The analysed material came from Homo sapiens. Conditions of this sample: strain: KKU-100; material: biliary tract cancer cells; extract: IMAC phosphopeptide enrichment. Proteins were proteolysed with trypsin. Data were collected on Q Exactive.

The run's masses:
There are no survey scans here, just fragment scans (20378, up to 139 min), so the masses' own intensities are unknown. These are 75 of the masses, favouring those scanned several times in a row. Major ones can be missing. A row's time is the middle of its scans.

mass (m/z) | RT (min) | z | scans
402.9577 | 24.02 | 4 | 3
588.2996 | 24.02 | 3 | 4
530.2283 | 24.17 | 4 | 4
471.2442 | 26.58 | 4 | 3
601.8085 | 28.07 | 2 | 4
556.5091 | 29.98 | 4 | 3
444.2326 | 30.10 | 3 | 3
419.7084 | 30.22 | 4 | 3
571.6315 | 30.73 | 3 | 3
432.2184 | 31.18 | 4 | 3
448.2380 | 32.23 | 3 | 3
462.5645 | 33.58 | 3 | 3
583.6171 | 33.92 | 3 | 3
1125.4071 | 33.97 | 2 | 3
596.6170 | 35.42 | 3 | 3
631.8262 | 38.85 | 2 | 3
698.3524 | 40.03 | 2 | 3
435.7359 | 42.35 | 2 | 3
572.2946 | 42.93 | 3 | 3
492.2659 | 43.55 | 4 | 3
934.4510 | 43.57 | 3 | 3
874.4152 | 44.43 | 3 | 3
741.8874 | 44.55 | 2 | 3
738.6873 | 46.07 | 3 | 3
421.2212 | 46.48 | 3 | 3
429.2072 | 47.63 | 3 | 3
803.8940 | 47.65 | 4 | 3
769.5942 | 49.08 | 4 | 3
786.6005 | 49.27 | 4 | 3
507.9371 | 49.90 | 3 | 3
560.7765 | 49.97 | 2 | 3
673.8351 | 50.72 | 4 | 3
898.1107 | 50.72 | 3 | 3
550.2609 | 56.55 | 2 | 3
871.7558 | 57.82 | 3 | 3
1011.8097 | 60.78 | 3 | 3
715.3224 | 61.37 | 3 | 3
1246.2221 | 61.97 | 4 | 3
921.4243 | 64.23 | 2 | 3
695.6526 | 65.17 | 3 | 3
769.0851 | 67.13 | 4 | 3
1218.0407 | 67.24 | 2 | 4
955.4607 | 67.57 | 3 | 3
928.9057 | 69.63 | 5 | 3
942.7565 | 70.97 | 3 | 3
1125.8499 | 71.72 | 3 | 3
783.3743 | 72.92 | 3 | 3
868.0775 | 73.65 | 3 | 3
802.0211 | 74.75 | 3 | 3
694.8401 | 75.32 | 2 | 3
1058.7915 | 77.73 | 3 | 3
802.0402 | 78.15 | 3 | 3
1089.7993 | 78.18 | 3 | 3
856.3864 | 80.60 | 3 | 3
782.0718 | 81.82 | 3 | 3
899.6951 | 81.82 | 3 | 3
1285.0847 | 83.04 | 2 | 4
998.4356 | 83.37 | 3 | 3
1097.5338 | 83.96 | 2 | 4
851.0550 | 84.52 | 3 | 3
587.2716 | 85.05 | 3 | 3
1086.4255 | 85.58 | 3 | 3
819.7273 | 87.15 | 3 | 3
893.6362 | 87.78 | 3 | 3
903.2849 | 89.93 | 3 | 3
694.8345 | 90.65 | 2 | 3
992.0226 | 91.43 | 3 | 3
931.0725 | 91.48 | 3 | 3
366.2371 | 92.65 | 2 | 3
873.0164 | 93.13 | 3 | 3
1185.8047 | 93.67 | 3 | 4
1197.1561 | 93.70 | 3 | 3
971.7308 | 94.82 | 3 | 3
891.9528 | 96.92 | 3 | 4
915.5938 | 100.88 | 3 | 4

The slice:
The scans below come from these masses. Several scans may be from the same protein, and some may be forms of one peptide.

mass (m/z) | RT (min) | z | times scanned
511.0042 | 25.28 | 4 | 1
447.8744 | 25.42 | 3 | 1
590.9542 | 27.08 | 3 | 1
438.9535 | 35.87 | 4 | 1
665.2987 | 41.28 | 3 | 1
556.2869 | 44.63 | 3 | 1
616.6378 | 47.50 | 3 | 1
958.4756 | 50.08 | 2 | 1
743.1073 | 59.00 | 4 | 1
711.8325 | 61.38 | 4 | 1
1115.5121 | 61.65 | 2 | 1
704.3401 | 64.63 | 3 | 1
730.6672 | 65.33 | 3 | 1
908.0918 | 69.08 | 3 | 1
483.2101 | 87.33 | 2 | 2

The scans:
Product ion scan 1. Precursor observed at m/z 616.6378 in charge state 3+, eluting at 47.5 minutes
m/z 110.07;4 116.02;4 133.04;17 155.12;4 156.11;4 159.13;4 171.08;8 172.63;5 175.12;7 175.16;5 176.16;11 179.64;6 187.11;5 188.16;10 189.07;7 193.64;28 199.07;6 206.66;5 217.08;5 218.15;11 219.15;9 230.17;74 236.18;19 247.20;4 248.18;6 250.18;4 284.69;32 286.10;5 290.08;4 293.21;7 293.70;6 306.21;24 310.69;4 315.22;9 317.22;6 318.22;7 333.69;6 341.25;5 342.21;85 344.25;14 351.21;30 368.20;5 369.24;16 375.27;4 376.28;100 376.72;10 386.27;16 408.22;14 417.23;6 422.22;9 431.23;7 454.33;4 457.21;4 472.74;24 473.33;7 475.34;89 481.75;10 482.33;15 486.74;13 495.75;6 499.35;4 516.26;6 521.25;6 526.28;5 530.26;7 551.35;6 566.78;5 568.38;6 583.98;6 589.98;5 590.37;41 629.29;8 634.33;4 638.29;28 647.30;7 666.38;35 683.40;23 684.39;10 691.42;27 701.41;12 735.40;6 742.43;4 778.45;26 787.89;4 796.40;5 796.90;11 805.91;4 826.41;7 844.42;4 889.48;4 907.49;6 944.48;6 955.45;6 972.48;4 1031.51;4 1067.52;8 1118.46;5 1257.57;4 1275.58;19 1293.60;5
Peaks accounted for:
mz,ion
376.28,y1
475.34,y2
590.37,y3
691.42,y4
778.45,y5
907.49,y6
1067.52,y7
386.27,b1
193.64,b1++
499.35,b2
250.18,b2++
889.48,y6-H2O
482.33,b2-NH3
568.38,b3-H3PO4
284.69,b3-H3PO4++
683.40,b4-H3PO4
342.21,b4-H3PO4++
422.22,b5-H3PO4++
972.48,b6-H3PO4
486.74,b6-H3PO4++
530.26,b7-H3PO4++
1275.58,b9-H3PO4
638.29,b9-H3PO4++
583.98,prec-H3PO4+++
199.07,ES-H2O internal
217.08,ES internal
290.08,C[Carbamidomethyl]E internal
133.04,imm C(cam)
230.17,cleaved tag
Potential peptides:
1) [TMT6plex]-RLS[Phospho]DC[Carbamidomethyl]ESTDVK[TMT6plex] (99%)
Source protein: Probable helicase senataxin (SETX, Q7Z333)

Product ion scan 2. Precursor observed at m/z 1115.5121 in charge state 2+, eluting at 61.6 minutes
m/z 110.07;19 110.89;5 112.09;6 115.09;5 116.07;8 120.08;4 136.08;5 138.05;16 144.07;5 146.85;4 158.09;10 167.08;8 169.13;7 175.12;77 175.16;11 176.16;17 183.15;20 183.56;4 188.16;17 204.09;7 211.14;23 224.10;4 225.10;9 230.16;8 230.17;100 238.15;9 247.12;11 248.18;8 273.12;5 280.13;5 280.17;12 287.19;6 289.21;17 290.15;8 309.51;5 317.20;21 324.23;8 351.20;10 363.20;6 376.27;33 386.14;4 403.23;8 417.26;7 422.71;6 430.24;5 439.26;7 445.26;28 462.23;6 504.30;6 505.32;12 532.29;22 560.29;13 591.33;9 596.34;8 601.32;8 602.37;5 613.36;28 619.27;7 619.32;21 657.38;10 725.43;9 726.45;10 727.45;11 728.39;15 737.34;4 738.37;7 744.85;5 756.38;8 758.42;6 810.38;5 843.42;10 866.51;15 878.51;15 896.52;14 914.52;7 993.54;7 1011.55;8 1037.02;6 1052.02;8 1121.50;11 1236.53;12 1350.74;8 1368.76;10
Peaks accounted for:
mz,ion
175.12,y1
290.15,y2
403.23,y3
613.36,y5
726.45,y6
317.20,b1
445.26,b2
532.29,b3
619.32,b4
756.38,b5
843.42,b6
1121.50,b8
1236.53,b9
158.09,y1-NH3
273.12,y2-NH3
596.34,y5-NH3
896.52,y8-H3PO4
1011.55,y9-H3PO4
601.32,b4-H2O
738.37,b5-H2O
289.21,a1
417.26,a2
504.30,a3
591.33,a4
728.39,a5
324.23,LPL internal
439.26,PLID internal
110.07,imm H
112.09,imm R-NH3
136.08,imm Y
230.17,cleaved tag
Potential peptides:
1) [TMT6plex]-SQSSHSYDDS[Phospho]TLPLIDR (60%)
2) [TMT6plex]-SQSSHSYDDST[Phospho]LPLIDR (40%)
Source protein: Catenin delta-1 (CTNND1, O60716)

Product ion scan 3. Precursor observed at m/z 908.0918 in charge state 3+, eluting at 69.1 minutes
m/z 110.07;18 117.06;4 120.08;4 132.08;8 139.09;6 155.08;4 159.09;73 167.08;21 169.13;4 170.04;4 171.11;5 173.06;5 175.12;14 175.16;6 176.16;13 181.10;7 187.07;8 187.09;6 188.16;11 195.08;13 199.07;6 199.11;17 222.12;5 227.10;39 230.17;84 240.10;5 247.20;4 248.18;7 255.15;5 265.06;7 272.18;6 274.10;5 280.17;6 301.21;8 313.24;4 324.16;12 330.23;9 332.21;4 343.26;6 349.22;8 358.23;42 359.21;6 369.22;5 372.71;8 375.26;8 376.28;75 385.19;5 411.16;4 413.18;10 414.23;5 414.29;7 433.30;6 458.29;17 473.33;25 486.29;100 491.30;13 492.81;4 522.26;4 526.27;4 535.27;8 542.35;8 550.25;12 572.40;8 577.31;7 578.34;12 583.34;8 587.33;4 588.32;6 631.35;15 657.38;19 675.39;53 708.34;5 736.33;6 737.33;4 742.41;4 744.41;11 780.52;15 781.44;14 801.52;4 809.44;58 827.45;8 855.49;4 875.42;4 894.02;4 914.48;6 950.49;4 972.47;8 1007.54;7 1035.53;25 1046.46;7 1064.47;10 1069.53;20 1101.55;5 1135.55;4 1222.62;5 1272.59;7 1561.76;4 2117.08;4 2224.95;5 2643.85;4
Peaks accounted for:
mz,ion
376.28,y1
491.30,y2
578.34,y3
675.39,y4
358.23,b1
486.29,b2
583.34,b3
809.44,b5
1035.53,b7
657.38,y4-H2O
744.41,y5-H3PO4
372.71,y5-H3PO4++
413.18,y5-NH3++
330.23,a1
458.29,a2
781.44,a5
1007.54,a7
171.11,IG internal
173.06,GD internal
187.07,GE internal
199.11,PE-CO internal
227.10,PE internal
265.06,S[Phospho]P internal
274.10,GES internal
324.16,PPE internal
526.27,PEWI internal
550.25,PPEPE internal
736.33,PPEPEW internal
159.09,imm W
230.17,cleaved tag
Potential peptides:
1) [TMT6plex]-QQPPEPEWIGDGESTS[Phospho]PSDK[TMT6plex] (98%)
Source protein: ATP-binding cassette sub-family F member 1 (ABCF1, Q8NE71)

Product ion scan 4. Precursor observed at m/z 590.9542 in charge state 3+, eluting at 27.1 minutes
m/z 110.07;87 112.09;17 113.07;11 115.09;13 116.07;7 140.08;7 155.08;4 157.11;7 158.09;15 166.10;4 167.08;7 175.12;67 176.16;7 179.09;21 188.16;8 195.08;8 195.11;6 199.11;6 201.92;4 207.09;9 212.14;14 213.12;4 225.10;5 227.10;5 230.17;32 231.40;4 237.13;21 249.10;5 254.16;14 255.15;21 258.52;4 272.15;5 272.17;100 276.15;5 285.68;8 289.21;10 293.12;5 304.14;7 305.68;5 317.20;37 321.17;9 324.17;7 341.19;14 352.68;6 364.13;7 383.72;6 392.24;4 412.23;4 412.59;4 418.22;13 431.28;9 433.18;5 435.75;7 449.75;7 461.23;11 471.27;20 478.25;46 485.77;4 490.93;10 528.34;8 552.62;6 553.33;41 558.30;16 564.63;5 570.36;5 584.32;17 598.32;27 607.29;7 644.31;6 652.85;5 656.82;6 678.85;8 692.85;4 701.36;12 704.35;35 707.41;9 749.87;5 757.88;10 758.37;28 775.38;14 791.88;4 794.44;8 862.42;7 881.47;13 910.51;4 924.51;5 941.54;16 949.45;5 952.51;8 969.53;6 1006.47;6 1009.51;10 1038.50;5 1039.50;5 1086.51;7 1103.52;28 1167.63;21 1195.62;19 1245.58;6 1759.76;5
Peaks accounted for:
mz,ion
175.12,y1
272.17,y2
317.20,b1
570.36,b3
285.68,b3++
449.75,b7++
969.53,b8
1195.62,b10
598.32,b10++
157.11,y1-H2O
158.09,y1-NH3
254.16,y2-H2O
255.15,y2-NH3
341.19,y3-H3PO4
478.25,y4-H3PO4
607.29,y5-H3PO4
704.35,y6-H3PO4
352.68,y6-H3PO4++
775.38,y7-H3PO4
862.42,y8-H3PO4
949.45,y9-H3PO4
1006.47,y10-H3PO4
1103.52,y11-H3PO4
678.85,y13-H3PO4++
553.33,b3-NH3
707.41,b5-NH3
794.44,b6-NH3
881.47,b7-NH3
952.51,b8-NH3
701.36,b12-H3PO4++
749.87,b13-H3PO4++
289.21,a1
941.54,a8
1167.63,a10
558.30,prec-H3PO4+++
155.08,PG internal
199.11,PE-CO internal
227.10,PE internal
110.07,imm H
112.09,imm R-NH3
230.17,cleaved tag
Potential peptides:
1) [TMT6plex]-SPRPGSSAPEHS[Phospho]PR (99%)
Source protein: Serine/threonine-protein kinase ULK1 (ULK1, O75385)

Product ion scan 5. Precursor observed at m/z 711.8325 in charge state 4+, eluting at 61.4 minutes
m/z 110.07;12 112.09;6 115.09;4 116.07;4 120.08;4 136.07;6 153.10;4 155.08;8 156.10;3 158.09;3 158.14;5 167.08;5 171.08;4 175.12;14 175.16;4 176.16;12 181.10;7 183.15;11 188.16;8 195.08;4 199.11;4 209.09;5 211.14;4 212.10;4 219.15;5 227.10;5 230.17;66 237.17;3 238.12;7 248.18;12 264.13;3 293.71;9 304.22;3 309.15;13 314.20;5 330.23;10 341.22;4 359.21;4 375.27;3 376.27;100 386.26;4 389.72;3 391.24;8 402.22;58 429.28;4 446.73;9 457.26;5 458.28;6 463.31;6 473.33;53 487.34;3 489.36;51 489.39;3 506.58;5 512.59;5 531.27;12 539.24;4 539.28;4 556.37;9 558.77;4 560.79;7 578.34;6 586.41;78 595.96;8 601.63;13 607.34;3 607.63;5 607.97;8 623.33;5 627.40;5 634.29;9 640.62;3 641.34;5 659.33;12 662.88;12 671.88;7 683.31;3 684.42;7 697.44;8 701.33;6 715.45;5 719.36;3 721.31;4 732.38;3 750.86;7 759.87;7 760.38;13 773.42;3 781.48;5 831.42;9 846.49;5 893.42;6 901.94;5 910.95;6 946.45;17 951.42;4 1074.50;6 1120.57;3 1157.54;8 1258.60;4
Peaks accounted for:
mz,ion
376.27,y1
489.36,y2
586.41,y3
293.71,y3++
715.45,y4
846.49,y5
402.22,b2
539.28,b3
697.44,y4-H2O
446.73,b6-H3PO4++
1120.57,b8-H3PO4
560.79,b8-H3PO4++
110.07,imm H
112.09,imm R-NH3
230.17,cleaved tag
Potential peptides:
1) [TMT6plex]-GDHNRT[Phospho]LDRS[Phospho]GDLGDMEPLK[TMT6plex] (99%)
Source protein: Catenin delta-1 (CTNND1, O60716)

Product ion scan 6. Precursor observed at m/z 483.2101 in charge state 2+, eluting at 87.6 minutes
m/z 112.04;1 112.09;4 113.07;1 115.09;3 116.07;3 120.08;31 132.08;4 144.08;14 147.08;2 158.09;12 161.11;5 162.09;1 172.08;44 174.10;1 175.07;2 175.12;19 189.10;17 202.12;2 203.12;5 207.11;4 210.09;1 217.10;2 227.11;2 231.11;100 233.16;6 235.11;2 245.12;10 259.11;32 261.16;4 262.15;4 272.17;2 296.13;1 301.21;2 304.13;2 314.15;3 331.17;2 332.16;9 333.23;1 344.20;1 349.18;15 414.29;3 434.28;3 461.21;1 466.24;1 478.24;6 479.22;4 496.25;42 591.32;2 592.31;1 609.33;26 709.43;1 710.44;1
Peaks accounted for:
mz,ion
175.12,y1
262.15,y2
349.18,y3
496.25,y4
609.33,y5
158.09,y1-NH3
245.12,y2-NH3
331.17,y3-H2O
332.16,y3-NH3
478.24,y4-H2O
479.22,y4-NH3
591.32,y5-H2O
592.31,y5-NH3
259.11,b2-H3PO4
147.08,SS-CO internal
175.07,SS internal
207.11,FS-CO internal
217.10,FS-H2O internal
233.16,FL-CO internal
235.11,FS internal
261.16,FL internal
112.09,imm R-NH3
120.08,imm F
Potential peptides:
1) [Acetyl]-S[Phospho]FLFSSR (99%)
Source protein: MOB kinase activator 1A (MOB1A, Q9H8S9)

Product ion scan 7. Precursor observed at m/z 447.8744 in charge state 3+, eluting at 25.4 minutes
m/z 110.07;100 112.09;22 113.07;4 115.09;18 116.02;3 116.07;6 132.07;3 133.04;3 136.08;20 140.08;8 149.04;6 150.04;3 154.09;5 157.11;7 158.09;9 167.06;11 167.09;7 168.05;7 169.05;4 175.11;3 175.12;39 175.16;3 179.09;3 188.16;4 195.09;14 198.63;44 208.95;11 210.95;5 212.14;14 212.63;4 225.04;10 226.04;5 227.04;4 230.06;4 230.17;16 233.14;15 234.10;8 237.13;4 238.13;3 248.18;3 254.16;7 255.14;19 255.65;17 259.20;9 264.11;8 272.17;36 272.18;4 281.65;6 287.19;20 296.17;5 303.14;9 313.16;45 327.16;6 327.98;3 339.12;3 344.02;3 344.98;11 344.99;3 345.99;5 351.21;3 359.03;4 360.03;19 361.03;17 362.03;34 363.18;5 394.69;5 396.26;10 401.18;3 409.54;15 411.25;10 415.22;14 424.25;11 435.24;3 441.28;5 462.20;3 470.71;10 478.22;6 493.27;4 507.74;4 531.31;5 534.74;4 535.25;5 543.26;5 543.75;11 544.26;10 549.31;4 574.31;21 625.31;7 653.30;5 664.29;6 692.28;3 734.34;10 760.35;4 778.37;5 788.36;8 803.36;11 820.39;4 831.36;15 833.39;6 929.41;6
Peaks accounted for:
mz,ion
175.12,y1
272.17,y2
296.17,y4++
287.19,b1
424.25,b2
212.63,b2++
157.11,y1-H2O
158.09,y1-NH3
254.16,y2-H2O
255.14,y2-NH3
411.25,y3-NH3
574.31,y4-NH3
734.34,y5-NH3
820.39,y6-H3PO4
493.27,b3-H3PO4
653.30,b4-H3PO4
327.16,b4-H3PO4++
259.20,a1
396.26,a2
415.22,prec-H3PO4+++
110.07,imm H
112.09,imm R-NH3
133.04,imm C(cam)
136.08,imm Y
230.17,cleaved tag
Potential peptides:
1) [TMT6plex]-GHS[Phospho]C[Carbamidomethyl]YRPR (99%)
Source protein: Small ribosomal subunit protein eS6 (RPS6, P62753)

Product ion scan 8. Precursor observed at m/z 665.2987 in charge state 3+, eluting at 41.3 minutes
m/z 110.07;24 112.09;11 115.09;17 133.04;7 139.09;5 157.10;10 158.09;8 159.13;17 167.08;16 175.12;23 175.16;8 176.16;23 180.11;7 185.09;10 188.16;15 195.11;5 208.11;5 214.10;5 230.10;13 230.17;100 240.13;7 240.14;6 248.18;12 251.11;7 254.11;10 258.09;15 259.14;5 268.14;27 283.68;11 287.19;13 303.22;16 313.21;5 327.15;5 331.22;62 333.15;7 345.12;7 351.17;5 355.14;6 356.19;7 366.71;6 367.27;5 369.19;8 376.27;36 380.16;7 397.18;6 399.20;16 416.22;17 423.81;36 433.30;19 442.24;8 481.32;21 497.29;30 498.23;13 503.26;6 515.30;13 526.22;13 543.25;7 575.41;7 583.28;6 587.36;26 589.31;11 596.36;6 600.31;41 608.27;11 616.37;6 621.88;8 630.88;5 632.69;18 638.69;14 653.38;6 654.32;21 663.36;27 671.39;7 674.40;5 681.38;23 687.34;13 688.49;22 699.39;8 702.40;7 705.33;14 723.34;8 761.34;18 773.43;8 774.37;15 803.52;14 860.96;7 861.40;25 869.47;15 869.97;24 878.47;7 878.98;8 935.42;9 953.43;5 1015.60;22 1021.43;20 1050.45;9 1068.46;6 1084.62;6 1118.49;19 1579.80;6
Peaks accounted for:
mz,ion
175.12,y1
416.22,y4
503.26,y5
600.31,y6
687.34,y7
774.37,y8
861.40,y9
1021.43,y10
1118.49,y11
608.27,y12++
331.22,b1
515.30,b3
158.09,y1-NH3
399.20,y4-NH3
583.28,y6-NH3
497.29,b3-H2O
681.38,b5-H3PO4
761.34,b5-H2O
303.22,a1
345.12,PC[Carbamidomethyl]S internal
355.14,PPC[Carbamidomethyl] internal
112.09,imm R-NH3
133.04,imm C(cam)
230.17,cleaved tag
Potential peptides:
1) [TMT6plex]-TPSPS[Phospho]PPC[Carbamidomethyl]SSSPSPSGR (80%)
2) [TMT6plex]-TPS[Phospho]PSPPC[Carbamidomethyl]SSSPSPSGR (20%)
Source protein: Serine/threonine-protein kinase ULK1 (ULK1, O75385)

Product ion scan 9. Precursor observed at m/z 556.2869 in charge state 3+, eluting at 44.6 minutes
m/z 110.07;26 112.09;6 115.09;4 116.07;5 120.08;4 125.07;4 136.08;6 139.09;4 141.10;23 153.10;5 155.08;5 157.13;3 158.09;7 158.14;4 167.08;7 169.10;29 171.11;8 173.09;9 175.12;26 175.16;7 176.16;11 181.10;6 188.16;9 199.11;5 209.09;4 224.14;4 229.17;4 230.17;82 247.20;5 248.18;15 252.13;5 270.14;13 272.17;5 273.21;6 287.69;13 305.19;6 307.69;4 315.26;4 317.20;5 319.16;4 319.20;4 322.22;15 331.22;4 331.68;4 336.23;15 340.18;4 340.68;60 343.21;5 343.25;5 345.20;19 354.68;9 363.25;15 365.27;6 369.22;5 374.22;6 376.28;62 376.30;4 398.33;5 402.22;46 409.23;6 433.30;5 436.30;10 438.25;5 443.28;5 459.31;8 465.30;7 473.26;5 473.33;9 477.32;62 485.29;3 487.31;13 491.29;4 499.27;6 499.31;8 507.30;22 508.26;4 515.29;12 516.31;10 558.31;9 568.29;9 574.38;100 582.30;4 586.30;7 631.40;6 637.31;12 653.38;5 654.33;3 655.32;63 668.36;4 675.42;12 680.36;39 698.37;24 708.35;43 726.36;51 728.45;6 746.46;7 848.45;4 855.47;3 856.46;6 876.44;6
Peaks accounted for:
mz,ion
376.28,y1
477.32,y2
574.38,y3
287.69,y3++
675.42,y4
746.46,y5
345.20,b1
402.22,b2
499.27,b3
586.30,b4
459.31,y2-H2O
728.45,y5-H2O
568.29,b4-H2O
655.32,b5-H3PO4
726.36,b6-H3PO4
317.20,a1
374.22,a2
558.31,a4
252.13,PAT-H2O internal
270.14,PAT internal
230.17,cleaved tag
Potential peptides:
1) [TMT6plex]-DGPSS[Phospho]APATPTK[TMT6plex] (95%)
Source protein: Deubiquitinating protein VCPIP1 (VCPIP1, Q96JH7)

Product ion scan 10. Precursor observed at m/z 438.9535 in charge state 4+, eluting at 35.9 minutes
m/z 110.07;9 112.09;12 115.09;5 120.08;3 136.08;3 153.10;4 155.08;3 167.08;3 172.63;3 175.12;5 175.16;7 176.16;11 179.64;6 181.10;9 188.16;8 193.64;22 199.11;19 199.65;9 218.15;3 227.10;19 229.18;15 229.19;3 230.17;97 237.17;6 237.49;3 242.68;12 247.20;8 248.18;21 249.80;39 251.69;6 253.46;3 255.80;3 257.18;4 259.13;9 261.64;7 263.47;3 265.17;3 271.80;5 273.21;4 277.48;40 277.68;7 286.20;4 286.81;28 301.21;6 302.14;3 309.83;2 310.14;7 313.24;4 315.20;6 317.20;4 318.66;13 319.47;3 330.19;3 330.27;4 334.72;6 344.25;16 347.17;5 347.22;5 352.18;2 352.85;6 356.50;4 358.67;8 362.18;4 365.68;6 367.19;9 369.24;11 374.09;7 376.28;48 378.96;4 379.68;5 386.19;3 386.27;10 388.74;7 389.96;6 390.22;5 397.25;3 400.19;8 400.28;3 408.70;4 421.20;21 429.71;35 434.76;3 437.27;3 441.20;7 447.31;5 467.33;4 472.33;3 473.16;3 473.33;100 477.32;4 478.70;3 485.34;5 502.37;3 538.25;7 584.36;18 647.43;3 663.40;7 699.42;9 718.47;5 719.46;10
Peaks accounted for: no ion series assigned
Potential peptides: unidentified

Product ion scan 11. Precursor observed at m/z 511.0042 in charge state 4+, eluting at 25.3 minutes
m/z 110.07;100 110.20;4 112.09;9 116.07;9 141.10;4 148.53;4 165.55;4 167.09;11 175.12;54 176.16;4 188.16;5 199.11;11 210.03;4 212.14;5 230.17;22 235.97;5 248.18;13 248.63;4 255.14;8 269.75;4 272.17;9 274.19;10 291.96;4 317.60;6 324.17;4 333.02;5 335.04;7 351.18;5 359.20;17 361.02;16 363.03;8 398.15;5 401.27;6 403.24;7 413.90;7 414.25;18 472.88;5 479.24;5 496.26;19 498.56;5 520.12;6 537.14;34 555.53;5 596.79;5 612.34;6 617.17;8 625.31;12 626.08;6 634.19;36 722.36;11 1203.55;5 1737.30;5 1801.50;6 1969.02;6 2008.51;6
Peaks accounted for:
mz,ion
175.12,y1
272.17,y2
359.20,y3
496.26,y4
248.63,y4++
625.31,y5
722.36,y6
255.14,y2-NH3
479.24,y4-NH3
110.07,imm H
112.09,imm R-NH3
230.17,cleaved tag
Potential peptides:
1) [TMT6plex]-GGRS[Phospho]PRPGSSAPEHSPR (60%)
2) [TMT6plex]-GGRSPRPGS[Phospho]SAPEHSPR (15%)
3) [TMT6plex]-GGRSPRPGSS[Phospho]APEHSPR (15%)
Source protein: Serine/threonine-protein kinase ULK1 (ULK1, O75385)

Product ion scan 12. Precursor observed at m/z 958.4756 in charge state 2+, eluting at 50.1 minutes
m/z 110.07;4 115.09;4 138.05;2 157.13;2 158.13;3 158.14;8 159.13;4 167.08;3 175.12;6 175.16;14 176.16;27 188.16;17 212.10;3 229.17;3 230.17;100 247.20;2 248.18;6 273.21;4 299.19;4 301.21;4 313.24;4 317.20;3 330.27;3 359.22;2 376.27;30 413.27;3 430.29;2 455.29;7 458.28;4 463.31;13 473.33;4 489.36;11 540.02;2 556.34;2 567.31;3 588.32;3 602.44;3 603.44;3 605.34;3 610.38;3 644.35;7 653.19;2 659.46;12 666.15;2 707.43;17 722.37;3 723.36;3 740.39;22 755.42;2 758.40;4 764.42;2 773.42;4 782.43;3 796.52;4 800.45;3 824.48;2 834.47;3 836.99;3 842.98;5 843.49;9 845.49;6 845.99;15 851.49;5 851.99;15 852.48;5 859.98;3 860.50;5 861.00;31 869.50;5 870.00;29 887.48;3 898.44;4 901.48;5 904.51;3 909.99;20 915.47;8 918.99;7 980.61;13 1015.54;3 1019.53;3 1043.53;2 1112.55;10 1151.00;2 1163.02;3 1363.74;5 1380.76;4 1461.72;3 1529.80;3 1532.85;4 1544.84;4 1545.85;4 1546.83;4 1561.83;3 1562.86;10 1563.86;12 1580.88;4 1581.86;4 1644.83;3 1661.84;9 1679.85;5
Peaks accounted for:
mz,ion
376.27,y1
489.36,y2
602.44,y3
659.46,y4
796.52,y5
980.61,y7
455.29,b2-H3PO4
110.07,imm H
230.17,cleaved tag
Potential peptides:
1) [TMT6plex]-S[Phospho]RESS[Phospho]PSHGLLK[TMT6plex] (45%)
2) [TMT6plex]-SRES[Phospho]S[Phospho]PSHGLLK[TMT6plex] (30%)
3) [TMT6plex]-S[Phospho]RES[Phospho]SPSHGLLK[TMT6plex] (10%)
4) anything else (15%)
Source protein: Deubiquitinating protein VCPIP1 (VCPIP1, Q96JH7)

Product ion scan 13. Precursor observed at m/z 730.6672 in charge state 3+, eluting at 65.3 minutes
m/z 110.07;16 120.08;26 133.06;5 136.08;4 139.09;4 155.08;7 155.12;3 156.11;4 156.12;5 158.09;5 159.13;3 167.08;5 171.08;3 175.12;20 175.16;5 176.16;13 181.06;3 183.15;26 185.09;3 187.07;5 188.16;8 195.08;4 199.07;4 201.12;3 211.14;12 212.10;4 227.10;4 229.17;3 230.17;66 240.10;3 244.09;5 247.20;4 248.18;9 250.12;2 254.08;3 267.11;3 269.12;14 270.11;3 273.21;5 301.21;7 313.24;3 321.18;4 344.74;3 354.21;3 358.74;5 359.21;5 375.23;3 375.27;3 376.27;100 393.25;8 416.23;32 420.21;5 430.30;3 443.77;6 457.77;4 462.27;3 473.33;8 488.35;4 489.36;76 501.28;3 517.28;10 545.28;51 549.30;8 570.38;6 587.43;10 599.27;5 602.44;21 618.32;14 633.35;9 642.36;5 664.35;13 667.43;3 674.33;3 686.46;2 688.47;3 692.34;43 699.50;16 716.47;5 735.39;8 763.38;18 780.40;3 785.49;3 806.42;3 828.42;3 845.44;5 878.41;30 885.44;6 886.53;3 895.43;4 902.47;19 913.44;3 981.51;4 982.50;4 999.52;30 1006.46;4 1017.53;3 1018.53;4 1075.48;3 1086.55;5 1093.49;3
Peaks accounted for:
mz,ion
175.12,y1
375.23,y3
462.27,y4
549.30,y5
301.21,b1
416.23,b2
545.28,b3
692.34,b4
763.38,b5
878.41,b6
1006.46,b7
1093.49,b8
158.09,y1-NH3
618.32,y6-H3PO4
845.44,y8-H3PO4
902.47,y9-H3PO4
999.52,y10-H3PO4
1086.55,y11-H3PO4
674.33,b4-H2O
1075.48,b8-H2O
273.21,a1
517.28,a3
664.35,a4
735.39,a5
269.12,PGN internal
120.08,imm F
230.17,cleaved tag
Potential peptides:
1) [TMT6plex]-ADEFADQSPGNLS[Phospho]SSSLR (95%)
Source protein: Protein aurora borealis (BORA, Q6PGQ7)

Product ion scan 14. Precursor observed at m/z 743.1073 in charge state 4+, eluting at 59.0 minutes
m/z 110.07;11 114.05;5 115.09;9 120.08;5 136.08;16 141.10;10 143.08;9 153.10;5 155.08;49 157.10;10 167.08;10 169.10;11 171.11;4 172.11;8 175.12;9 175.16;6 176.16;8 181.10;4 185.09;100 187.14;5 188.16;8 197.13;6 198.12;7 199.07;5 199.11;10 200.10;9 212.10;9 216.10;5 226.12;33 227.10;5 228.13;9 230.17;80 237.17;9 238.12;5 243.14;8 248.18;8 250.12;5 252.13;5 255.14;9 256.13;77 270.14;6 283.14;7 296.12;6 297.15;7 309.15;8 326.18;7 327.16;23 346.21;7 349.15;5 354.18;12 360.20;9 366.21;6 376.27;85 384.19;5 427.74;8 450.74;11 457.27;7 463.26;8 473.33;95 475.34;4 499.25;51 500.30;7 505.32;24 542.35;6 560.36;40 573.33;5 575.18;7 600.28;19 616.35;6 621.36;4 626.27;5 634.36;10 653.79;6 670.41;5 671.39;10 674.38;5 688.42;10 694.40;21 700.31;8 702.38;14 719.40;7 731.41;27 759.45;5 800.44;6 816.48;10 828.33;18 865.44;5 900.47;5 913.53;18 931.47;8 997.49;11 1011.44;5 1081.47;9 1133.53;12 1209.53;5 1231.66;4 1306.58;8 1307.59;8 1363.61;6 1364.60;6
Peaks accounted for:
mz,ion
376.27,y1
473.33,y2
237.17,y2++
560.36,y3
688.42,y4
759.45,y5
816.48,y6
913.53,y7
457.27,y7++
114.05,b1
185.09,b2
256.13,b3
327.16,b4
384.19,b5
542.35,y3-H2O
670.41,y4-H2O
671.39,y4-NH3
167.08,b2-H2O
238.12,b3-H2O
309.15,b4-H2O
157.10,a2
228.13,a3
200.10,AAG internal
212.10,GPG internal
226.12,AGP internal
252.13,PAT-H2O internal
270.14,PAT internal
283.14,AGPG internal
297.15,AAGP internal
354.18,PGAQ internal
575.18,PC[Carbamidomethyl]DSD internal
626.27,PRPC[Carbamidomethyl]D internal
230.17,cleaved tag
Potential peptides:
1) [Acetyl]-AAAAGPGAALS[Phospho]PRPC[Carbamidomethyl]DSDPATPGAQSPK[TMT6plex] (50%)
2) [Acetyl]-AAAAGPGAALSPRPC[Carbamidomethyl]DSDPAT[Phospho]PGAQSPK[TMT6plex] (25%)
3) [Acetyl]-AAAAGPGAALSPRPC[Carbamidomethyl]DS[Phospho]DPATPGAQSPK[TMT6plex] (15%)
Source protein: PHD finger protein 10 (PHF10, Q8WUB8)

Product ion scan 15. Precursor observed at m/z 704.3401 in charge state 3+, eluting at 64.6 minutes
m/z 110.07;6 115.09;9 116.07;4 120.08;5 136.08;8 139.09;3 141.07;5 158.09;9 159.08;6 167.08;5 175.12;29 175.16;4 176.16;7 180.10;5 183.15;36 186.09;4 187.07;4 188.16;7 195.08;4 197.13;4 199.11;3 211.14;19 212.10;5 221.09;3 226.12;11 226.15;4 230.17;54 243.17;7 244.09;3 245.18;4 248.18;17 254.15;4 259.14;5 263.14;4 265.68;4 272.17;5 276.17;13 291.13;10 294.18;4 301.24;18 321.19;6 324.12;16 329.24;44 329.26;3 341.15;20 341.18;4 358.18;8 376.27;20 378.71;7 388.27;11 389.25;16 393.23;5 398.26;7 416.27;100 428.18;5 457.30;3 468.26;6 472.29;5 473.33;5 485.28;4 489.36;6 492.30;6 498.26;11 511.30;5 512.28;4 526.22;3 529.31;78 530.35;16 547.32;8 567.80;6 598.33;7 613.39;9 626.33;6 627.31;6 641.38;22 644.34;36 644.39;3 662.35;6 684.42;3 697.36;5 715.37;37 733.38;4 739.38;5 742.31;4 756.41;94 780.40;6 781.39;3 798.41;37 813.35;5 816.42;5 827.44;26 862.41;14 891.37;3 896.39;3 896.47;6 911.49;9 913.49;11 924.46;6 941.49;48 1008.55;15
Peaks accounted for:
mz,ion
175.12,y1
276.17,y2
389.25,y3
742.31,y6
813.35,y7
329.24,b1
416.27,b2
641.38,b4
756.41,b5
827.44,b6
941.49,b7
158.09,y1-NH3
259.14,y2-NH3
472.29,y4-H3PO4
529.31,y5-H3PO4
644.34,y6-H3PO4
715.37,y7-H3PO4
862.41,y8-H3PO4
896.39,y8-CH4SO
398.26,b2-H2O
739.38,b5-NH3
924.46,b7-NH3
301.24,a1
388.27,a2
613.39,a4
913.49,a7
159.08,DA-CO internal
183.15,PL-CO internal
186.09,AN internal
187.07,DA internal
211.14,PL internal
212.10,NP internal
226.12,PQ internal
244.09,QD internal
341.15,PQD internal
358.18,PLM[Oxidation] internal
428.18,SPQD internal
526.22,PQDAN internal
230.17,cleaved tag
Potential peptides:
1) [TMT6plex]-VSPQDANPLM[Oxidation]AN[Deamidated]GT[Phospho]LTR (90%)
Source protein: Catenin delta-1 (CTNND1, O60716)

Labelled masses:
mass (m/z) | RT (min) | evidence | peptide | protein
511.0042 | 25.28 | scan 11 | [TMT6plex]-GGRS[Phospho]PRPGSSAPEHSPR (site uncertain) | ULK1
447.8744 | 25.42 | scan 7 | [TMT6plex]-GHS[Phospho]C[Carbamidomethyl]YRPR | RPS6
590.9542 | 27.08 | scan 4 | [TMT6plex]-SPRPGSSAPEHS[Phospho]PR | ULK1
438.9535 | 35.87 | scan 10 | not assigned | -
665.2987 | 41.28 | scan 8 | [TMT6plex]-TPSPS[Phospho]PPC[Carbamidomethyl]SSSPSPSGR (site uncertain) | ULK1
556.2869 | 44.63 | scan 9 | [TMT6plex]-DGPSS[Phospho]APATPTK[TMT6plex] | VCPIP1
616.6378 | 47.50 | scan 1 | [TMT6plex]-RLS[Phospho]DC[Carbamidomethyl]ESTDVK[TMT6plex] | SETX
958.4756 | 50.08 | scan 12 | [TMT6plex]-S[Phospho]RESS[Phospho]PSHGLLK[TMT6plex] (site uncertain) | VCPIP1
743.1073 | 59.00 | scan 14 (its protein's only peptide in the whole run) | [Acetyl]-AAAAGPGAALS[Phospho]PRPC[Carbamidomethyl]DSDPATPGAQSPK[TMT6plex] (site uncertain) | PHF10 (rests on one peptide)
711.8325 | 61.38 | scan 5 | [TMT6plex]-GDHNRT[Phospho]LDRS[Phospho]GDLGDMEPLK[TMT6plex] | CTNND1
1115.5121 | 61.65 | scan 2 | [TMT6plex]-SQSSHSYDDS[Phospho]TLPLIDR (site uncertain) | CTNND1
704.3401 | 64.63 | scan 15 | [TMT6plex]-VSPQDANPLM[Oxidation]AN[Deamidated]GT[Phospho]LTR | CTNND1
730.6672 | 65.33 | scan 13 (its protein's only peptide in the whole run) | [TMT6plex]-ADEFADQSPGNLS[Phospho]SSSLR | BORA (rests on one peptide)
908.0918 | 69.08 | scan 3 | [TMT6plex]-QQPPEPEWIGDGESTS[Phospho]PSDK[TMT6plex] | ABCF1
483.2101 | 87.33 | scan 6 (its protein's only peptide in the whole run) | [Acetyl]-S[Phospho]FLFSSR | MOB1A (rests on one peptide)

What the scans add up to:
- Scans 2, 5 and 15: 3 peptides of Catenin delta-1 (CTNND1, O60716). These scans cover residues 46-62, 859-875 and 911-930 of its 968 residues.
- Scans 4, 8 and 11: 3 peptides of Serine/threonine-protein kinase ULK1 (ULK1, O75385). These scans cover residues 401-417 and 530-546 of its 1050 residues.
- Scans 9 and 12: 2 peptides of Deubiquitinating protein VCPIP1 (VCPIP1, Q96JH7). These scans cover residues 753-764 and 994-1005 of its 1222 residues.